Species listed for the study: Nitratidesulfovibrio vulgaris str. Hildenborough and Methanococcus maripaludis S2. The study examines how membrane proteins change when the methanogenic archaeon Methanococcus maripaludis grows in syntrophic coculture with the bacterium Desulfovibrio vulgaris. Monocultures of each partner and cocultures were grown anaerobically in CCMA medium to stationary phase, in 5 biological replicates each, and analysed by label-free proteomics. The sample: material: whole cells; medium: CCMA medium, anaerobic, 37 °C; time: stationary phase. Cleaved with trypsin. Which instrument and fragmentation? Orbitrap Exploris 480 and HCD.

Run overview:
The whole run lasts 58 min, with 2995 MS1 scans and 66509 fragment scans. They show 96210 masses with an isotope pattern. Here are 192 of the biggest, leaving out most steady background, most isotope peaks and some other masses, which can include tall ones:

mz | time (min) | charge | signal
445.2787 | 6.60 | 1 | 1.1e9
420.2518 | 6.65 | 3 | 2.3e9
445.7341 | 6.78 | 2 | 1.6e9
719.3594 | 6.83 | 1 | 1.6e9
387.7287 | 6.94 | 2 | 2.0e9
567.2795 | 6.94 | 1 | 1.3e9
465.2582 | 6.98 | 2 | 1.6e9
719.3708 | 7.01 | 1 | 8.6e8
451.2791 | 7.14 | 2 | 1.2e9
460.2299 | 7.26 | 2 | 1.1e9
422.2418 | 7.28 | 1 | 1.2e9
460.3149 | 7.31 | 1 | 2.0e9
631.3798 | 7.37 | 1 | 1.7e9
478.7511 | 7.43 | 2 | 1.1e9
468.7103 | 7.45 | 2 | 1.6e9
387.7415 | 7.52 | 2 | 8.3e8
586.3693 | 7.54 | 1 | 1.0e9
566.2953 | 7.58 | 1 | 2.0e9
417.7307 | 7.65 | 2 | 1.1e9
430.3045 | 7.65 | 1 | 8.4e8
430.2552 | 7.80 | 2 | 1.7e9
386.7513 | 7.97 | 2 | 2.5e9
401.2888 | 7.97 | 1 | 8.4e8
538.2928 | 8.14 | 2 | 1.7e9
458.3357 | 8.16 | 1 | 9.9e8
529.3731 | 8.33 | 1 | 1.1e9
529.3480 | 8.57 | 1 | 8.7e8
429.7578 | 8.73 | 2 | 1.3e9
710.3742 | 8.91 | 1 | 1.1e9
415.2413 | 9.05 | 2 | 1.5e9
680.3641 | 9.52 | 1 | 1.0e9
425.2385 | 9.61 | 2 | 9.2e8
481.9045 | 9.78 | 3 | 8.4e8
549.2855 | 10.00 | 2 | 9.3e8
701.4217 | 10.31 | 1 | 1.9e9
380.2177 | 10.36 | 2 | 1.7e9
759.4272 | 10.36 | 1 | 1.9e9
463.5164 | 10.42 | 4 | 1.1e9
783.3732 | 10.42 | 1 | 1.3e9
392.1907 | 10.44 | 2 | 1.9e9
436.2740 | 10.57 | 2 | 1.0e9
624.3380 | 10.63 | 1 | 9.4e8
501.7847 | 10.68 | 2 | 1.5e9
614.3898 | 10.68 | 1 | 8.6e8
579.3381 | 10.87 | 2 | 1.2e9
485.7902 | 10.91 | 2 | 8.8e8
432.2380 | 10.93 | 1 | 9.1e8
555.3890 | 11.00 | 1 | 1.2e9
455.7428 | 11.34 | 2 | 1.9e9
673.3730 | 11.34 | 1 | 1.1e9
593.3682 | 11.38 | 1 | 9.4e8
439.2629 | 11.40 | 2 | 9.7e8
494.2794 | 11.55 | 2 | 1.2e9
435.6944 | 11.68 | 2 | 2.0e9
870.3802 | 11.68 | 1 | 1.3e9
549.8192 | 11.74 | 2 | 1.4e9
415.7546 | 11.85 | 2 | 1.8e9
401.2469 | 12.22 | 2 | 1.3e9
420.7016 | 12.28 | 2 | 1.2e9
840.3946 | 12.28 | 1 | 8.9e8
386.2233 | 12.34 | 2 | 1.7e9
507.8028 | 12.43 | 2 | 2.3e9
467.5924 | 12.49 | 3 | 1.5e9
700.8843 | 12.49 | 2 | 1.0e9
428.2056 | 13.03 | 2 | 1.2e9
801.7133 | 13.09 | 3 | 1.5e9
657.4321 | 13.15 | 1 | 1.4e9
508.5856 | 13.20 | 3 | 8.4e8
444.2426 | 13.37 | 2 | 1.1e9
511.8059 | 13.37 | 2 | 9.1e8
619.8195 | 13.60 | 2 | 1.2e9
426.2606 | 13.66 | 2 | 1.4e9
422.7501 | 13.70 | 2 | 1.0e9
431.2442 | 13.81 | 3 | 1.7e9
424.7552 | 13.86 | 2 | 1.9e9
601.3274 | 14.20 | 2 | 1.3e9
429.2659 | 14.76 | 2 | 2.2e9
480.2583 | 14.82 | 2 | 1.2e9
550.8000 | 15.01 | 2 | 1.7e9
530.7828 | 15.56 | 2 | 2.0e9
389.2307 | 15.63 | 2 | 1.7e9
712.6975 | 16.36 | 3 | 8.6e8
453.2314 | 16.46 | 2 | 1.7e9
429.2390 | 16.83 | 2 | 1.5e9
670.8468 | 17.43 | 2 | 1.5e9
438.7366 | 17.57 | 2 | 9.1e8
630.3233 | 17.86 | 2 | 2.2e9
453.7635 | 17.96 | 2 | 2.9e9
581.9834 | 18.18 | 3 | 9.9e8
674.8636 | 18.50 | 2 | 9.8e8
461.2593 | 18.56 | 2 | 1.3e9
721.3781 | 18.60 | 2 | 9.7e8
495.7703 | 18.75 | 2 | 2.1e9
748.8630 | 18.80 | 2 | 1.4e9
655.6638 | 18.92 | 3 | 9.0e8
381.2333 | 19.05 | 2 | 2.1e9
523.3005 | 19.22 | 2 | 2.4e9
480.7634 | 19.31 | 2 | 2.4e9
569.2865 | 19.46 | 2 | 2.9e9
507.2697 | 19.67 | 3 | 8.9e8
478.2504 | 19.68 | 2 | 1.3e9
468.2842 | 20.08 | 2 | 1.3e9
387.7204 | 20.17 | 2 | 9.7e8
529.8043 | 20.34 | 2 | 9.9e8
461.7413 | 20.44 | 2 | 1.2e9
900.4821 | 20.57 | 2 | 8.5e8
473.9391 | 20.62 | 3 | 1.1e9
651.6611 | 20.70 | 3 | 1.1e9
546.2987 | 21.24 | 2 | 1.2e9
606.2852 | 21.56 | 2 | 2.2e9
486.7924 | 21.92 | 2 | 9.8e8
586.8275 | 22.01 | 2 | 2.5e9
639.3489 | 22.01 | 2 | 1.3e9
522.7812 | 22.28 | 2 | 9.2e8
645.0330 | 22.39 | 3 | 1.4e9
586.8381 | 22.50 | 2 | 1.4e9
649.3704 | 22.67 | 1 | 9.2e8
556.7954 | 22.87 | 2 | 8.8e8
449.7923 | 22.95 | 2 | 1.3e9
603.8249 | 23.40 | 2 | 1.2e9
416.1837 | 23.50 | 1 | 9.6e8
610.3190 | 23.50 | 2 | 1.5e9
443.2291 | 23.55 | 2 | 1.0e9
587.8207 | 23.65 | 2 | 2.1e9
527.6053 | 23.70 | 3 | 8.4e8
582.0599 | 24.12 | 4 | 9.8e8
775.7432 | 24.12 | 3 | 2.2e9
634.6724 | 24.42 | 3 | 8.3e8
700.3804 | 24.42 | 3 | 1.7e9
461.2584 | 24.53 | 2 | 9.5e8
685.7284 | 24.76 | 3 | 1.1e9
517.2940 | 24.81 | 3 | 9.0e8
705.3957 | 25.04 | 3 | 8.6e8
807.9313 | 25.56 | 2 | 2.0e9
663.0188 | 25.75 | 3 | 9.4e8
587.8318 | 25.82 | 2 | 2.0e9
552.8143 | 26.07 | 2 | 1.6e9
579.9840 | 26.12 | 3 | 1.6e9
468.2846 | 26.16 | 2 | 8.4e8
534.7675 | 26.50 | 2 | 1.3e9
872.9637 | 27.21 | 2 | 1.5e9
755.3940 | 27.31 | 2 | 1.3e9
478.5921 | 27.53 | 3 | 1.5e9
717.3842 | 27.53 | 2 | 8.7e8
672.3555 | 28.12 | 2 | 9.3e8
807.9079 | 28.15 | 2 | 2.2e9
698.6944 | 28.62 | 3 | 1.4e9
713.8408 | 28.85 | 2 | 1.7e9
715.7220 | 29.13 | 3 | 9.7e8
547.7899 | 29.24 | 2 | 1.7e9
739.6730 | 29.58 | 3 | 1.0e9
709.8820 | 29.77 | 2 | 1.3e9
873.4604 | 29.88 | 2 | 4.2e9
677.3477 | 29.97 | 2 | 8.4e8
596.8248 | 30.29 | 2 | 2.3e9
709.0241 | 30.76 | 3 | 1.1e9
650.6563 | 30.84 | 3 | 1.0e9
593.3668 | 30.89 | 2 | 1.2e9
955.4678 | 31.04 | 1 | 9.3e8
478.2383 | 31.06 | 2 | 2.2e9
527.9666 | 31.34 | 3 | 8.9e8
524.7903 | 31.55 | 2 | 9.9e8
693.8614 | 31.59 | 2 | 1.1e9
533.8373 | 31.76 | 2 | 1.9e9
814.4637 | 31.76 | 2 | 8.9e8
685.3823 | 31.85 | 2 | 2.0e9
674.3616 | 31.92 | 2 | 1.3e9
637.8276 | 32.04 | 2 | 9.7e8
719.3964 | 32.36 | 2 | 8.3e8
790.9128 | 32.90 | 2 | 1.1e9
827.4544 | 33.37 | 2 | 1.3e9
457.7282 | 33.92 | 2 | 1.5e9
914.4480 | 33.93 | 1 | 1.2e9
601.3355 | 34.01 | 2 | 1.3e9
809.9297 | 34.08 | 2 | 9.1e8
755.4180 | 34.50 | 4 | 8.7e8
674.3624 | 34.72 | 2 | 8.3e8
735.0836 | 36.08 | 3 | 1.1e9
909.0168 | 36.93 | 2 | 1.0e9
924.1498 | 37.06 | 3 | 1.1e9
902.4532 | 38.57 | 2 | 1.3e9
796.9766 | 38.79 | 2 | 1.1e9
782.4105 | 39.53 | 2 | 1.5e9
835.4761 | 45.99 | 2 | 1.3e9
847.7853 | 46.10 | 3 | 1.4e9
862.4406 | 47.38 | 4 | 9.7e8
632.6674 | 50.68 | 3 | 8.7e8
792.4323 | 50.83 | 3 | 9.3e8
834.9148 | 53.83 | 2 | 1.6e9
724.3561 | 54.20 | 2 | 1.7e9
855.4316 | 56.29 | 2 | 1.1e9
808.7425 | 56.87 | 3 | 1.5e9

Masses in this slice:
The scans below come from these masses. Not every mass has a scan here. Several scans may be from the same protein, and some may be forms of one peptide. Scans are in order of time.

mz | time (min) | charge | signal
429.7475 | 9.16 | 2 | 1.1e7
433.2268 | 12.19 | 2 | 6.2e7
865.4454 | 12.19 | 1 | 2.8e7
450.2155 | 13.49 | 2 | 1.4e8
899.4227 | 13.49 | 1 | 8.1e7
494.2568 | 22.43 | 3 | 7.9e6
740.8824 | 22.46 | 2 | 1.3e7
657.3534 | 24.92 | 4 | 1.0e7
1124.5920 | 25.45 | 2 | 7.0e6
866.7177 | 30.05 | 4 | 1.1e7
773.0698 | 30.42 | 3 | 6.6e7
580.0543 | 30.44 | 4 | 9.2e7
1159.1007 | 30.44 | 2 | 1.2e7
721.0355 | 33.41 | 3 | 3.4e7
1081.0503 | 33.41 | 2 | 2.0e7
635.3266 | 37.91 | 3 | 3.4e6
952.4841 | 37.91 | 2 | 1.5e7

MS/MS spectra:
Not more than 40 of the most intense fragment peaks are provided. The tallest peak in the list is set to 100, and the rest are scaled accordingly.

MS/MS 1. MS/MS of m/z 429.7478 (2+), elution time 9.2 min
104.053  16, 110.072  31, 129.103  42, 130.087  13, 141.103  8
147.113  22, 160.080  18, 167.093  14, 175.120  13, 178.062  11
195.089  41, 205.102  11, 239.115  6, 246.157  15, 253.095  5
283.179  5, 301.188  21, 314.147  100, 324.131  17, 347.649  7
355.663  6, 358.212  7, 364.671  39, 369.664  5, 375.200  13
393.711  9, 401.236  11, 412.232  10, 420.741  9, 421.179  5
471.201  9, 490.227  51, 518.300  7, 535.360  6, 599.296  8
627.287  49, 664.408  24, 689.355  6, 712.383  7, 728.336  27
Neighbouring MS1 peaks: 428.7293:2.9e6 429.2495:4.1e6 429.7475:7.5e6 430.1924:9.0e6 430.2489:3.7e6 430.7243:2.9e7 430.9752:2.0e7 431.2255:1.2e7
Ranked matches:
* GHEFKIK	almost certain, 99%
From: DUF2193 domain-containing protein (MMP0961, Q6LYM9, Methanococcus maripaludis)
Fragment matches:
- 129.103: y1-H2O
- 195.089: b2
- 110.072: imm H
- 664.408: y5
- 147.113: y1
- 324.131: b3
- 167.093: a2
- 130.087: y1-NH3
- 401.236: y6++
- 420.741: prec-H2O++
- 471.201: b4
- 599.296: b5
- 518.300: internal EFKI
- 712.383: b6
- 535.360: y4

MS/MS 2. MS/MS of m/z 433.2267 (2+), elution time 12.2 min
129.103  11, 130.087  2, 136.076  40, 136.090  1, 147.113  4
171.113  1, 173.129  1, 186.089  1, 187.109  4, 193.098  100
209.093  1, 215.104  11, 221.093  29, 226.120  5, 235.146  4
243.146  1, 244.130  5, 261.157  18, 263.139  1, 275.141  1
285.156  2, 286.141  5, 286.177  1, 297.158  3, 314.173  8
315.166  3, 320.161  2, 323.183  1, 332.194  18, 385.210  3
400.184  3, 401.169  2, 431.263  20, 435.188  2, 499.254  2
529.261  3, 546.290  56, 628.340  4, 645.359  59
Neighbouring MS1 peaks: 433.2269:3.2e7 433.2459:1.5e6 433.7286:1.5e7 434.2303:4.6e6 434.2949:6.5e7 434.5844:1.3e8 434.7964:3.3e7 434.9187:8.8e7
Ranked matches:
* GYVDVANK	almost certain, 99%
From: DUF2193 domain-containing protein (MMP0961, Q6LYM9, Methanococcus maripaludis)
Fragment matches:
- 193.098: a2
- 645.359: y6
- 546.290: y5
- 136.076: imm Y
- 221.093: b2
- 431.263: y4
- 261.157: y2
- 332.194: y3
- 129.103: y1-H2O
- 215.104: internal VD
- 314.173: internal VDV
- 286.141: internal DVA
- 244.130: y2-NH3
- 187.109: internal VD-CO
- 147.113: y1
- 235.146: internal YV-CO
- 529.261: y5-NH3
- 315.166: y3-NH3
- 385.210: internal VDVA
- 400.184: internal DVAN
- 320.161: b3
- 130.087: y1-NH3
- 285.156: internal VAN
- 435.188: b4
- 243.146: y2-H2O
- 186.089: internal AN
- 323.183: y6++
- 263.139: internal YV
- 171.113: internal VA

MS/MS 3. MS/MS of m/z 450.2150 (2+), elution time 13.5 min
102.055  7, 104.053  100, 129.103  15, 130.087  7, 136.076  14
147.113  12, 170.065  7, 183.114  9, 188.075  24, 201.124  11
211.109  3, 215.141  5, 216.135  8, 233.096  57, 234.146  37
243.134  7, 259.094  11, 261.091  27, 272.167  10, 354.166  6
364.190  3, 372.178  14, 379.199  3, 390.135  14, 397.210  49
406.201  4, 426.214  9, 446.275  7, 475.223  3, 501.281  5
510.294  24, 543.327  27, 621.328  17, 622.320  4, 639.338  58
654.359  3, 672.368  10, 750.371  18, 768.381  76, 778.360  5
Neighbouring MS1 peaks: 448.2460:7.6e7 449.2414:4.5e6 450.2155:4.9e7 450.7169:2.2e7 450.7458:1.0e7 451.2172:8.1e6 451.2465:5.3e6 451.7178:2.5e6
Ranked matches:
* MEEIYSK	almost certain, 99%
From: DUF2193 domain-containing protein (MMP0961, Q6LYM9, Methanococcus maripaludis)
Fragment matches:
- 104.053: imm M
- 768.381: y6
- 639.338: y5
- 233.096: a2
- 397.210: y3
- 234.146: y2
- 261.091: b2
- 510.294: y4
- 750.371: y6-H2O
- 621.328: y5-H2O
- 129.103: y1-H2O
- 372.178: internal EEI
- 136.076: imm Y
- 390.135: b3
- 147.113: y1
- 259.094: internal EE
- 216.135: y2-H2O
- 130.087: y1-NH3
- 102.055: imm E
- 243.134: internal EI
- 354.166: internal EEI-H2O
- 215.141: internal EI-CO
- 406.201: internal EIY
- 379.199: y3-H2O
- 364.190: internal IYS

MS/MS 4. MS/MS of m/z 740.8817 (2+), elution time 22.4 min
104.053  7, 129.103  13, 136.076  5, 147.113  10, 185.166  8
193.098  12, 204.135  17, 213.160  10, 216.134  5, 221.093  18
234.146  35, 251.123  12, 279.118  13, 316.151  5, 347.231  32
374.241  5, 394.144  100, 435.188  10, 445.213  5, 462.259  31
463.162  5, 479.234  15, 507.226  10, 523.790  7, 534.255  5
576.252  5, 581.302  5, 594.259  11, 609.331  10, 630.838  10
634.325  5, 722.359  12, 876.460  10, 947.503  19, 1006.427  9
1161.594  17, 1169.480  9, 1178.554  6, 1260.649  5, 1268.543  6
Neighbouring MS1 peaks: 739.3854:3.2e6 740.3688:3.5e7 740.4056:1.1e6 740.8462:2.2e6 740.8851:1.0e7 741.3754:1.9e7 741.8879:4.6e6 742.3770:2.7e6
Compared with scan 2, the neutral mass is about 615.31 Da heavier. Recurring here: that scan's b2, b4 and y1. Moved by the same mass, divided by the ion's charge: that scan's y2 to 876.460 (y8 here), y3 to 947.503 (y9 here), y5 to 1161.594 (y11 here), y6 to 1260.649 (y12 here), y6++ to 630.838 (y12++ here).
Ranked matches:
* GYVDVANKMEAVGK	almost certain, 99%
From: DUF2193 domain-containing protein (MMP0961, Q6LYM9, Methanococcus maripaludis)
Fragment matches:
- 947.503: y9
- 221.093: b2
- 1161.594: y11
- 204.135: y2
- 129.103: y1-H2O
- 193.098: a2
- 876.460: y8
- 630.838: y12++
- 435.188: b4
- 147.113: y1
- 523.790: y10++
- 104.053: imm M
- 1178.554: b11
- 1260.649: y12
- 634.325: y6
- 581.302: y11++
- 136.076: imm Y
- 534.255: b5
- 374.241: y4

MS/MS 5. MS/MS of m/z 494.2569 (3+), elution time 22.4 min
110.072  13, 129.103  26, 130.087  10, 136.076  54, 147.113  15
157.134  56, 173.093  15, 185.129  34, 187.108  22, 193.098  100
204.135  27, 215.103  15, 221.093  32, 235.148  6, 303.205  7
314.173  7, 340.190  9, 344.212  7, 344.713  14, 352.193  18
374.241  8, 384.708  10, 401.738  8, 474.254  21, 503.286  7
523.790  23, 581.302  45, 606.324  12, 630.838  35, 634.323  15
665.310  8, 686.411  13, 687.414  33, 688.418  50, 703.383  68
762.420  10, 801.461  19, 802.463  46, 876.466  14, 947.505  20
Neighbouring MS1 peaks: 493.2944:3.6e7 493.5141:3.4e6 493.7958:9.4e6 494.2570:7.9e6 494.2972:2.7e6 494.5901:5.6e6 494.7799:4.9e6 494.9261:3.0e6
Same neutral mass as scan 4, in a different charge state and at about the same time. Shared peaks include that scan's y2, y4, y6, y8, y9, y10++, y11++ and y12++.
Ranked matches:
* GYVDVANKMEAVGK	almost certain, 99%
From: DUF2193 domain-containing protein (MMP0961, Q6LYM9, Methanococcus maripaludis)
Fragment matches:
- 193.098: a2
- 136.076: imm Y
- 581.302: y11++
- 630.838: y12++
- 221.093: b2
- 204.135: y2
- 129.103: y1-H2O
- 523.790: y10++
- 187.108: y2-NH3
- 474.254: y9++
- 947.505: y9
- 147.113: y1
- 634.323: y6
- 215.103: internal VD
- 876.466: y8
- 130.087: y1-NH3
- 762.420: y7
- 374.241: y4
- 503.286: y5
- 303.205: y3
- 314.173: internal VDV

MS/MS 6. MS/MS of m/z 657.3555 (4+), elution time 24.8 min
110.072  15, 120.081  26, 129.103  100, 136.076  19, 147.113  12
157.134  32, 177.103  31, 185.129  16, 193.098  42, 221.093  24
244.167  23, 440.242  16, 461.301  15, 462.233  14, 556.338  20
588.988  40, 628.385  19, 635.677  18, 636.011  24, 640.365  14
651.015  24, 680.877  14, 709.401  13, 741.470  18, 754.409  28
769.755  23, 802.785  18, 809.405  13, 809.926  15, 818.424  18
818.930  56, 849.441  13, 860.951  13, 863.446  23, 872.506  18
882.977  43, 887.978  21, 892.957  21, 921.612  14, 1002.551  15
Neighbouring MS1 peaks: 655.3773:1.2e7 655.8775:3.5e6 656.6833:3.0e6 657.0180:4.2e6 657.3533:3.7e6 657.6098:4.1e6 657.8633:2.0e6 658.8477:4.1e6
Ranked matches:
* GYVDVANKMEAVGKQDPSVIKLHK	about even, 60%
From: DUF2193 domain-containing protein (MMP0961, Q6LYM9, Methanococcus maripaludis), if the peptide is right
Fragment matches:
- 129.103: y1-H2O
- 193.098: a2
- 221.093: b2
- 769.755: y21+++
- 136.076: imm Y
- 802.785: y22+++
- 1002.551: y18-H2O++
- 461.301: y8++
- 110.072: imm H
- 147.113: y1
Likely interfering peptide: GFKEFKETEMIDRLPK, charge 3, m/z 656.68; its peaks: y2 244.167, b4 462.233, y5 628.385, y6 741.470, y7 872.506

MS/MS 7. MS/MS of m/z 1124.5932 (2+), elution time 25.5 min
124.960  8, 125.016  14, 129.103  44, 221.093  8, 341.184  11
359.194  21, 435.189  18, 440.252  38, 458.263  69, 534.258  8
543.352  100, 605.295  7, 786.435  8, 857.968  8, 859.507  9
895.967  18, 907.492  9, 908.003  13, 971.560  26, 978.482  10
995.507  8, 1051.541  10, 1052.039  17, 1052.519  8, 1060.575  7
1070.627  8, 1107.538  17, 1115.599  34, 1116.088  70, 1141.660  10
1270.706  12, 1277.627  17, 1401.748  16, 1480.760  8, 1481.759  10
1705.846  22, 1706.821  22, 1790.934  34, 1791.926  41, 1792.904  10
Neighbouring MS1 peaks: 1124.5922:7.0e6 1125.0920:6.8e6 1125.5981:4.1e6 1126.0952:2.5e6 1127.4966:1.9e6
Against scan 5, the neutral mass is about 767.42 Da heavier. Recurring here: scan 5's b2. Moved by the same mass: that scan's y2 to 971.560 (y9 here), y3 to 1070.627 (y10 here), y4 to 1141.660 (y11 here), y5 to 1270.706 (y12 here), y6 to 1401.748 (y13 here).
Ranked matches:
* GYVDVANKMEAVGKQDPSVIK	almost certain, 99%
From: DUF2193 domain-containing protein (MMP0961, Q6LYM9, Methanococcus maripaludis)
Fragment matches:
- 543.352: y5
- 1116.088: prec-NH3++
- 129.103: y1-H2O
- 971.560: y9
- 435.189: b4
- 1052.039: b20++ 13C
- 1277.627: b12
- 1401.748: y13
- 1270.706: y12
- 1051.541: b20++
- 1141.660: y11
- 978.482: b9
- 907.492: y17++
- 221.093: b2
- 1070.627: y10
- 534.258: b5
- 857.968: y16++
- 786.435: y7
- 605.295: b6

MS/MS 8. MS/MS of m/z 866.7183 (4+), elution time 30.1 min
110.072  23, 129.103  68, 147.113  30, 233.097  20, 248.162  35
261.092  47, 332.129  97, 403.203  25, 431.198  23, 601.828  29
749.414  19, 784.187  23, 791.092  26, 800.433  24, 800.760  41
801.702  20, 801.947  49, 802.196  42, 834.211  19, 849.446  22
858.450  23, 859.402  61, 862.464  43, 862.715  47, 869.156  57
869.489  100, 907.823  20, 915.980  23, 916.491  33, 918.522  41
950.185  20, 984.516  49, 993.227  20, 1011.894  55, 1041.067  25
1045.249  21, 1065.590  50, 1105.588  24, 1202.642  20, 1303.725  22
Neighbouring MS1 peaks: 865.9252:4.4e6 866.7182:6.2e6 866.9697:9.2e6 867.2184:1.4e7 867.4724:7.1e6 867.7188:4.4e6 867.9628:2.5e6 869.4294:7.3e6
Ranked matches:
* MEAVGKQDPSVIKLHKDSINAHFDILSELTK	highly likely, 90%
From: DUF2193 domain-containing protein (MMP0961, Q6LYM9, Methanococcus maripaludis)
Fragment matches:
- 869.489: y23+++ 13C
- 332.129: b3
- 129.103: y1-H2O
- 859.402: b8
- 869.156: y23+++
- 1011.894: y27+++
- 1065.590: y9
- 984.516: y17++
- 862.715: prec-NH3++++ 13C
- 261.092: b2
- 862.464: prec-NH3++++
- 918.522: y8
- 248.162: y2
- 147.113: y1
- 601.828: y10++
- 403.203: a4
- 1041.067: y18++
- 800.433: b22+++
- 110.072: imm H
- 431.198: b4
- 915.980: y16++
- 849.446: b23+++
- 1202.642: y10
- 950.185: y25+++
- 233.097: a2

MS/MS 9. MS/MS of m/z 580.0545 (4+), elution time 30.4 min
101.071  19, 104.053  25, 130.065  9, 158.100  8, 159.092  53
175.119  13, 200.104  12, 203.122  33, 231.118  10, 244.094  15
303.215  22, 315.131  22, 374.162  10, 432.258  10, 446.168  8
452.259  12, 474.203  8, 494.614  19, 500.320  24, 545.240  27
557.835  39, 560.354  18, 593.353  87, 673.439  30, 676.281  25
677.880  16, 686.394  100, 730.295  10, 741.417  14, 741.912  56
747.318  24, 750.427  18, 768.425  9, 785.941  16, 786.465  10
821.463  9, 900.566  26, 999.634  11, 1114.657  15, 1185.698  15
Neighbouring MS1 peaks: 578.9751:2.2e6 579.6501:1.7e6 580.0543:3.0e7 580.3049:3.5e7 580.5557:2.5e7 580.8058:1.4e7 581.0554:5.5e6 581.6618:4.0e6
Ranked matches:
* MVNEAMAAQWADVNIIKEKR	almost certain, 99%
From: DUF2193 domain-containing protein (MMP0961, Q6LYM9, Methanococcus maripaludis)
Fragment matches:
- 686.394: y11++
- 593.353: y10++
- 741.912: y12-NH3++
- 159.092: imm W
- 557.835: y9++
- 203.122: a2
- 673.439: y5
- 545.240: b5
- 900.566: y7
- 104.053: imm M
- 676.281: b6
- 747.318: b7
- 500.320: y8++
- 315.131: internal NEA
- 303.215: y2
- 101.071: imm Q
- 750.427: y12++
- 560.354: y4
- 677.880: y11-NH3++
- 785.941: y13++
- 1185.698: y10
- 1114.657: y9
- 244.094: internal NE
- 741.417: y12-H2O++
- 175.119: y1
- 200.104: internal AQ
- 999.634: y8
- 432.258: y3
- 231.118: b2
- 730.295: b7-NH3
- 821.463: y14++
- 474.203: b4

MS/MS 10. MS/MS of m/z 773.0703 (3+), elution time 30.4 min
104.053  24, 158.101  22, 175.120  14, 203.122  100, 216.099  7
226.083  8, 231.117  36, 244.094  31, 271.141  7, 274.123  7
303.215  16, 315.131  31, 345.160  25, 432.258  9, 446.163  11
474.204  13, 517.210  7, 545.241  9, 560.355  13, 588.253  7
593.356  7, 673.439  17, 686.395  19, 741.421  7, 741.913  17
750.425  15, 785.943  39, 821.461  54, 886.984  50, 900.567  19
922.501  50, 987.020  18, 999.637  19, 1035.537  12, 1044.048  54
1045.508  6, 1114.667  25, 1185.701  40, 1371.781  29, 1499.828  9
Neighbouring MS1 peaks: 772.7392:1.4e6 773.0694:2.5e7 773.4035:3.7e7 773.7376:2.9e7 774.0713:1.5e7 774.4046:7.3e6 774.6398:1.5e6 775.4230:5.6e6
The same neutral mass as scan 9, at another charge and at about the same time. Recurring here: that scan's y8, y9, y10, y10++, y11++, y12++, y13++ and y14++.
Ranked matches:
* MVNEAMAAQWADVNIIKEKR	almost certain, 99%
From: DUF2193 domain-containing protein (MMP0961, Q6LYM9, Methanococcus maripaludis)
Fragment matches:
- 203.122: a2
- 1044.048: y18++
- 821.461: y14++
- 886.984: y15++
- 922.501: y16++
- 1185.701: y10
- 785.943: y13++
- 231.117: b2
- 244.094: internal NE
- 315.131: internal NEA
- 1371.781: y11
- 1114.667: y9
- 345.160: b3
- 104.053: imm M
- 900.567: y7
- 686.395: y11++
- 999.637: y8
- 987.020: y17++
- 673.439: y5
- 741.913: y12-NH3++
- 303.215: y2
- 750.425: y12++
- 175.120: y1
- 560.355: y4
- 474.204: b4
- 1035.537: y18-NH3++
- 545.241: b5
- 1499.828: y12
- 432.258: y3
- 226.083: internal NE-H2O
- 216.099: internal NE-CO
- 274.123: internal AMA
- 593.356: y10++
- 271.141: internal AAQ
- 741.421: y12-H2O++

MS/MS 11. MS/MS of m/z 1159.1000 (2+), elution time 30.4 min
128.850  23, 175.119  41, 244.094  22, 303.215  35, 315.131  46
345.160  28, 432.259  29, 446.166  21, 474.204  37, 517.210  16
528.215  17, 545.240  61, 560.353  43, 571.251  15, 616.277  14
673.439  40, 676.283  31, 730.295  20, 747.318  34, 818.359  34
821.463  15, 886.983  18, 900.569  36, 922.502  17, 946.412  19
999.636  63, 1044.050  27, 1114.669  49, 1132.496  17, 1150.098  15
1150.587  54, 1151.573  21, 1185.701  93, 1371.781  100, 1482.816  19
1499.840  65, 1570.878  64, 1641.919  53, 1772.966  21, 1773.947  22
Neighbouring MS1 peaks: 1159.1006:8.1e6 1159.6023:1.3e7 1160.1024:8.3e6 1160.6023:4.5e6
The same neutral mass as scan 9, in a different charge state and at about the same time. Recurring here: that scan's y3, y4, y5, y7, y8, y9, y10 and y14++.
Ranked matches:
* MVNEAMAAQWADVNIIKEKR	almost certain, 99%
From: DUF2193 domain-containing protein (MMP0961, Q6LYM9, Methanococcus maripaludis)
Fragment matches:
- 1371.781: y11
- 1185.701: y10
- 1499.840: y12
- 1570.878: y13
- 999.636: y8
- 545.240: b5
- 1150.587: prec-NH3++
- 1641.919: y14
- 1114.669: y9
- 315.131: internal NEA
- 560.353: y4
- 175.119: y1
- 673.439: y5
- 474.204: b4
- 900.569: y7
- 303.215: y2
- 747.318: b7
- 818.359: b8
- 676.283: b6
- 432.259: y3
- 345.160: b3
- 1044.050: y18++
- 244.094: internal NE
- 1772.966: y15
- 730.295: b7-NH3
- 1482.816: y12-NH3
- 946.412: b9
- 886.983: y15++
- 528.215: b5-NH3
- 1132.496: b10
- 922.502: y16++
- 1150.098: prec-H2O++
- 821.463: y14++

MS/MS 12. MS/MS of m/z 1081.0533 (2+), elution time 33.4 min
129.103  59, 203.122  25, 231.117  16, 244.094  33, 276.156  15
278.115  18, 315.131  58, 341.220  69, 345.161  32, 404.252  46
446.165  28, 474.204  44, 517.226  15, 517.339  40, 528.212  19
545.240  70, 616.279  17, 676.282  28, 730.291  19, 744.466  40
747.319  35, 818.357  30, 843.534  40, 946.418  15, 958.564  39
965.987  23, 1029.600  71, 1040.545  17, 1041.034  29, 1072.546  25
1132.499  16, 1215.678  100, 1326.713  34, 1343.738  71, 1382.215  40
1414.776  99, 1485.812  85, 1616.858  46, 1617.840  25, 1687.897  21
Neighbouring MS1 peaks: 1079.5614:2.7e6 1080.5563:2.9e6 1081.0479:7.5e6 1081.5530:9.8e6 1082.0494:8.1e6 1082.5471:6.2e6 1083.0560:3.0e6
Relative to scan 11, the neutral mass is about 156.09 Da lighter. The peaks in common include that scan's b3, b4, b5, b6, b7, b8, b9 and b10. Moved by the same mass: that scan's y4 to 404.252 (y3 here), y5 to 517.339 (y4 here), y7 to 744.466 (y6 here), y8 to 843.534 (y7 here), y9 to 958.564 (y8 here).
Ranked matches:
* MVNEAMAAQWADVNIIKEK	almost certain, 99%
From: DUF2193 domain-containing protein (MMP0961, Q6LYM9, Methanococcus maripaludis)
Fragment matches:
- 1215.678: y10
- 1414.776: y12
- 1485.812: y13
- 1029.600: y9
- 1343.738: y11
- 545.240: b5
- 341.220: internal NII
- 129.103: y1-H2O
- 315.131: internal NEA
- 1616.858: y14
- 404.252: y3
- 474.204: b4
- 517.339: y4
- 843.534: y7
- 744.466: y6
- 958.564: y8
- 747.319: b7
- 1326.713: y11-NH3
- 244.094: internal NE
- 345.161: b3
- 818.357: b8
- 676.282: b6
- 203.122: a2
- 965.987: y17++
- 1687.897: y15
- 528.212: b5-NH3
- 730.291: b7-NH3
- 231.117: b2
- 1132.499: b10
- 276.156: y2
- 946.418: b9

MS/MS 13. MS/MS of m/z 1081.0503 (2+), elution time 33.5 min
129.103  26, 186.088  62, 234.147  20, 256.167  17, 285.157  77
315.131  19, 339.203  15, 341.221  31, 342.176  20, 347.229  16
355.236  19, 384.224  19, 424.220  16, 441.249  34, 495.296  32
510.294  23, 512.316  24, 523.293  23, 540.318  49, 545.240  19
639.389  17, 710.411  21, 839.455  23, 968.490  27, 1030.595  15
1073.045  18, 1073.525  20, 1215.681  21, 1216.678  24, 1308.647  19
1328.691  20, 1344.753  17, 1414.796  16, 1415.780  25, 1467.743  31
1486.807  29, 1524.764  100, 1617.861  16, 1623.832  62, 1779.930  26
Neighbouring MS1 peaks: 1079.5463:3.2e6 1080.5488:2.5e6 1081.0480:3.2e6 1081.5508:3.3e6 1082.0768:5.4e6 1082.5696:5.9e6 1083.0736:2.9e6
The same precursor as scan 12 and at about the same time. Shared peaks include that scan's b5, y10 and y12.
Ranked matches:
* MVNEAMAAQWADVNIIKEK	about even, 60%
From: DUF2193 domain-containing protein (MMP0961, Q6LYM9, Methanococcus maripaludis), if the peptide is right
Fragment matches:
- 129.103: y1-H2O
- 1216.678: y10 13C
- 1215.681: y10
- 545.240: b5
- 1414.796: y12

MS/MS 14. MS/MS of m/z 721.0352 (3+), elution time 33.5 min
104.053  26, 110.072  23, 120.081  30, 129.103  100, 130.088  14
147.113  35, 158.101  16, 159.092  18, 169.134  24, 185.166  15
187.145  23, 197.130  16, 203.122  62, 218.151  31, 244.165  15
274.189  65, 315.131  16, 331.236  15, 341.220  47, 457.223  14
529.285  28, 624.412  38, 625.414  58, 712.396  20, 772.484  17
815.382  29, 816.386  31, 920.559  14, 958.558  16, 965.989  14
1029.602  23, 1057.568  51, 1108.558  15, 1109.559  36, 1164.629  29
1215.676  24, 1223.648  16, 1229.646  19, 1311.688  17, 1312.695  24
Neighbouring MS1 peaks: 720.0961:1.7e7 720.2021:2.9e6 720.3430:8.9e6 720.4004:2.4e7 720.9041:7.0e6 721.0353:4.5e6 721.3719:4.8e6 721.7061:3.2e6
The same neutral mass as scan 12, at another charge and at about the same time. Shared peaks include that scan's y8, y9, y10 and y17++.
Ranked matches:
* MVNEAMAAQWADVNIIKEK	highly likely, 90%
From: DUF2193 domain-containing protein (MMP0961, Q6LYM9, Methanococcus maripaludis)
Fragment matches:
- 129.103: y1-H2O
- 203.122: a2
- 341.220: internal NII
- 147.113: y1
- 104.053: imm M
- 1215.676: y10
- 1029.602: y9
- 159.092: imm W
- 315.131: internal NEA
- 958.558: y8
- 457.223: internal AAQW
- 130.088: y1-NH3
- 965.989: y17++

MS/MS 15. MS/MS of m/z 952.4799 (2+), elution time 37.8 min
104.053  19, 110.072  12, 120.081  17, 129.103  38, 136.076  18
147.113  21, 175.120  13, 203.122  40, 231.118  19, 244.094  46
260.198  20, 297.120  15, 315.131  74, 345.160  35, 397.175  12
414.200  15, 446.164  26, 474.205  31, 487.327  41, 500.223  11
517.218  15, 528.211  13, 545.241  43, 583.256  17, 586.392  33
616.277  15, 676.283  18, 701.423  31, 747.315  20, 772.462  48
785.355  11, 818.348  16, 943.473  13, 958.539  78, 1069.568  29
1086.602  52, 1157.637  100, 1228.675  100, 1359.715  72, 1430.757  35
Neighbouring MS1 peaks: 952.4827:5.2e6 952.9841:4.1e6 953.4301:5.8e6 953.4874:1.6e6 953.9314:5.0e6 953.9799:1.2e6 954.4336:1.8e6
Against scan 14, the neutral mass is about 257.14 Da lighter. Shared peaks include scan 14's y1. Moved by the same mass: that scan's y8 to 701.423 (y6 here), y9 to 772.462 (y7 here), y10 to 958.539 (y8 here).
Ranked matches:
* MVNEAMAAQWADVNIIK	almost certain, 99%
From: DUF2193 domain-containing protein (MMP0961, Q6LYM9, Methanococcus maripaludis)
Fragment matches:
- 1228.675: y11
- 1157.637: y10
- 958.539: y8
- 315.131: internal NEA
- 1359.715: y12
- 1086.602: y9
- 772.462: y7
- 244.094: internal NE
- 545.241: b5
- 487.327: y4
- 203.122: a2
- 129.103: y1-H2O
- 345.160: b3
- 1430.757: y13
- 586.392: y5
- 701.423: y6
- 474.205: b4
- 1069.568: y9-NH3
- 147.113: y1
- 260.198: y2
- 747.315: b7
- 231.118: b2
- 104.053: imm M
- 676.283: b6
- 297.120: internal NEA-H2O
- 414.200: internal VNEA
- 943.473: prec-H2O++
- 528.211: b5-NH3

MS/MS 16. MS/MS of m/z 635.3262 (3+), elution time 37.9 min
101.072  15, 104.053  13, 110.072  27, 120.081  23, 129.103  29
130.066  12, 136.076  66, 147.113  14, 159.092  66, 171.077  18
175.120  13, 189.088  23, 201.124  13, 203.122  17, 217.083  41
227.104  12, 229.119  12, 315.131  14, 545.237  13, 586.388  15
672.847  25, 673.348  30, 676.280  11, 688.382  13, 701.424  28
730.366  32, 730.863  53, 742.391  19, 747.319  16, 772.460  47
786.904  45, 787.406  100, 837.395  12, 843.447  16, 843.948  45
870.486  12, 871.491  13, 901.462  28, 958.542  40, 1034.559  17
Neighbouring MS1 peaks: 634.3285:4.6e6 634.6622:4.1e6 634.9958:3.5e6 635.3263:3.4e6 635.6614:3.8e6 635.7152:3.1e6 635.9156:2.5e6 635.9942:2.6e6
Same neutral mass as scan 15, in a different charge state and at about the same time. The peaks in common include scan 15's b5, b6, b7, y1, y5, y6, y7 and y8.
Ranked matches:
* MVNEAMAAQWADVNIIK	almost certain, 99%
From: DUF2193 domain-containing protein (MMP0961, Q6LYM9, Methanococcus maripaludis)
Fragment matches:
- 159.092: imm W
- 772.460: y7
- 958.542: y8
- 129.103: y1-H2O
- 701.424: y6
- 203.122: a2
- 747.319: b7
- 586.388: y5
- 101.072: imm Q
- 147.113: y1
- 315.131: internal NEA
- 104.053: imm M
- 545.237: b5
- 676.280: b6

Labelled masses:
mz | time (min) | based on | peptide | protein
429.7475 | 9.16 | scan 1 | GHEFKIK | DUF2193 domain-containing protein (Q6LYM9)
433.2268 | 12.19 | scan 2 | GYVDVANK | DUF2193 domain-containing protein (Q6LYM9)
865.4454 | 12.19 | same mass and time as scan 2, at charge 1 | GYVDVANK | DUF2193 domain-containing protein (Q6LYM9)
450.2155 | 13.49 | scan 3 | MEEIYSK | DUF2193 domain-containing protein (Q6LYM9)
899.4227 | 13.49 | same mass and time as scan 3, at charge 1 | MEEIYSK | DUF2193 domain-containing protein (Q6LYM9)
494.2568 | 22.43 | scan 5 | GYVDVANKMEAVGK | DUF2193 domain-containing protein (Q6LYM9)
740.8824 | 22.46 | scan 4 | GYVDVANKMEAVGK | DUF2193 domain-containing protein (Q6LYM9)
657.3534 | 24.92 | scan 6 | GYVDVANKMEAVGKQDPSVIKLHK (uncertain) | DUF2193 domain-containing protein (Q6LYM9), if the peptide is right
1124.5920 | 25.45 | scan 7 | GYVDVANKMEAVGKQDPSVIK | DUF2193 domain-containing protein (Q6LYM9)
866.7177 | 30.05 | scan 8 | MEAVGKQDPSVIKLHKDSINAHFDILSELTK | DUF2193 domain-containing protein (Q6LYM9)
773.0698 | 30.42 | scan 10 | MVNEAMAAQWADVNIIKEKR | DUF2193 domain-containing protein (Q6LYM9)
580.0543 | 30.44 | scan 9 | MVNEAMAAQWADVNIIKEKR | DUF2193 domain-containing protein (Q6LYM9)
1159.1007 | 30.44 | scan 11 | MVNEAMAAQWADVNIIKEKR | DUF2193 domain-containing protein (Q6LYM9)
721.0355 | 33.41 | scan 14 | MVNEAMAAQWADVNIIKEK | DUF2193 domain-containing protein (Q6LYM9)
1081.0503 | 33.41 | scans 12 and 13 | MVNEAMAAQWADVNIIKEK | DUF2193 domain-containing protein (Q6LYM9)
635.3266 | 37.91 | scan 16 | MVNEAMAAQWADVNIIK | DUF2193 domain-containing protein (Q6LYM9)
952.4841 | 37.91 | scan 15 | MVNEAMAAQWADVNIIK | DUF2193 domain-containing protein (Q6LYM9)

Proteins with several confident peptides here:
- Scans 1, 2, 3, 4, 5, 7, 8, 9, 10, 11, 12, 14, 15 and 16: 9 peptides of DUF2193 domain-containing protein (MMP0961, Q6LYM9, Methanococcus maripaludis). These scans cover residues 1-34 and 38-76 of its 499 residues. Scans 6 and 13 may belong here too.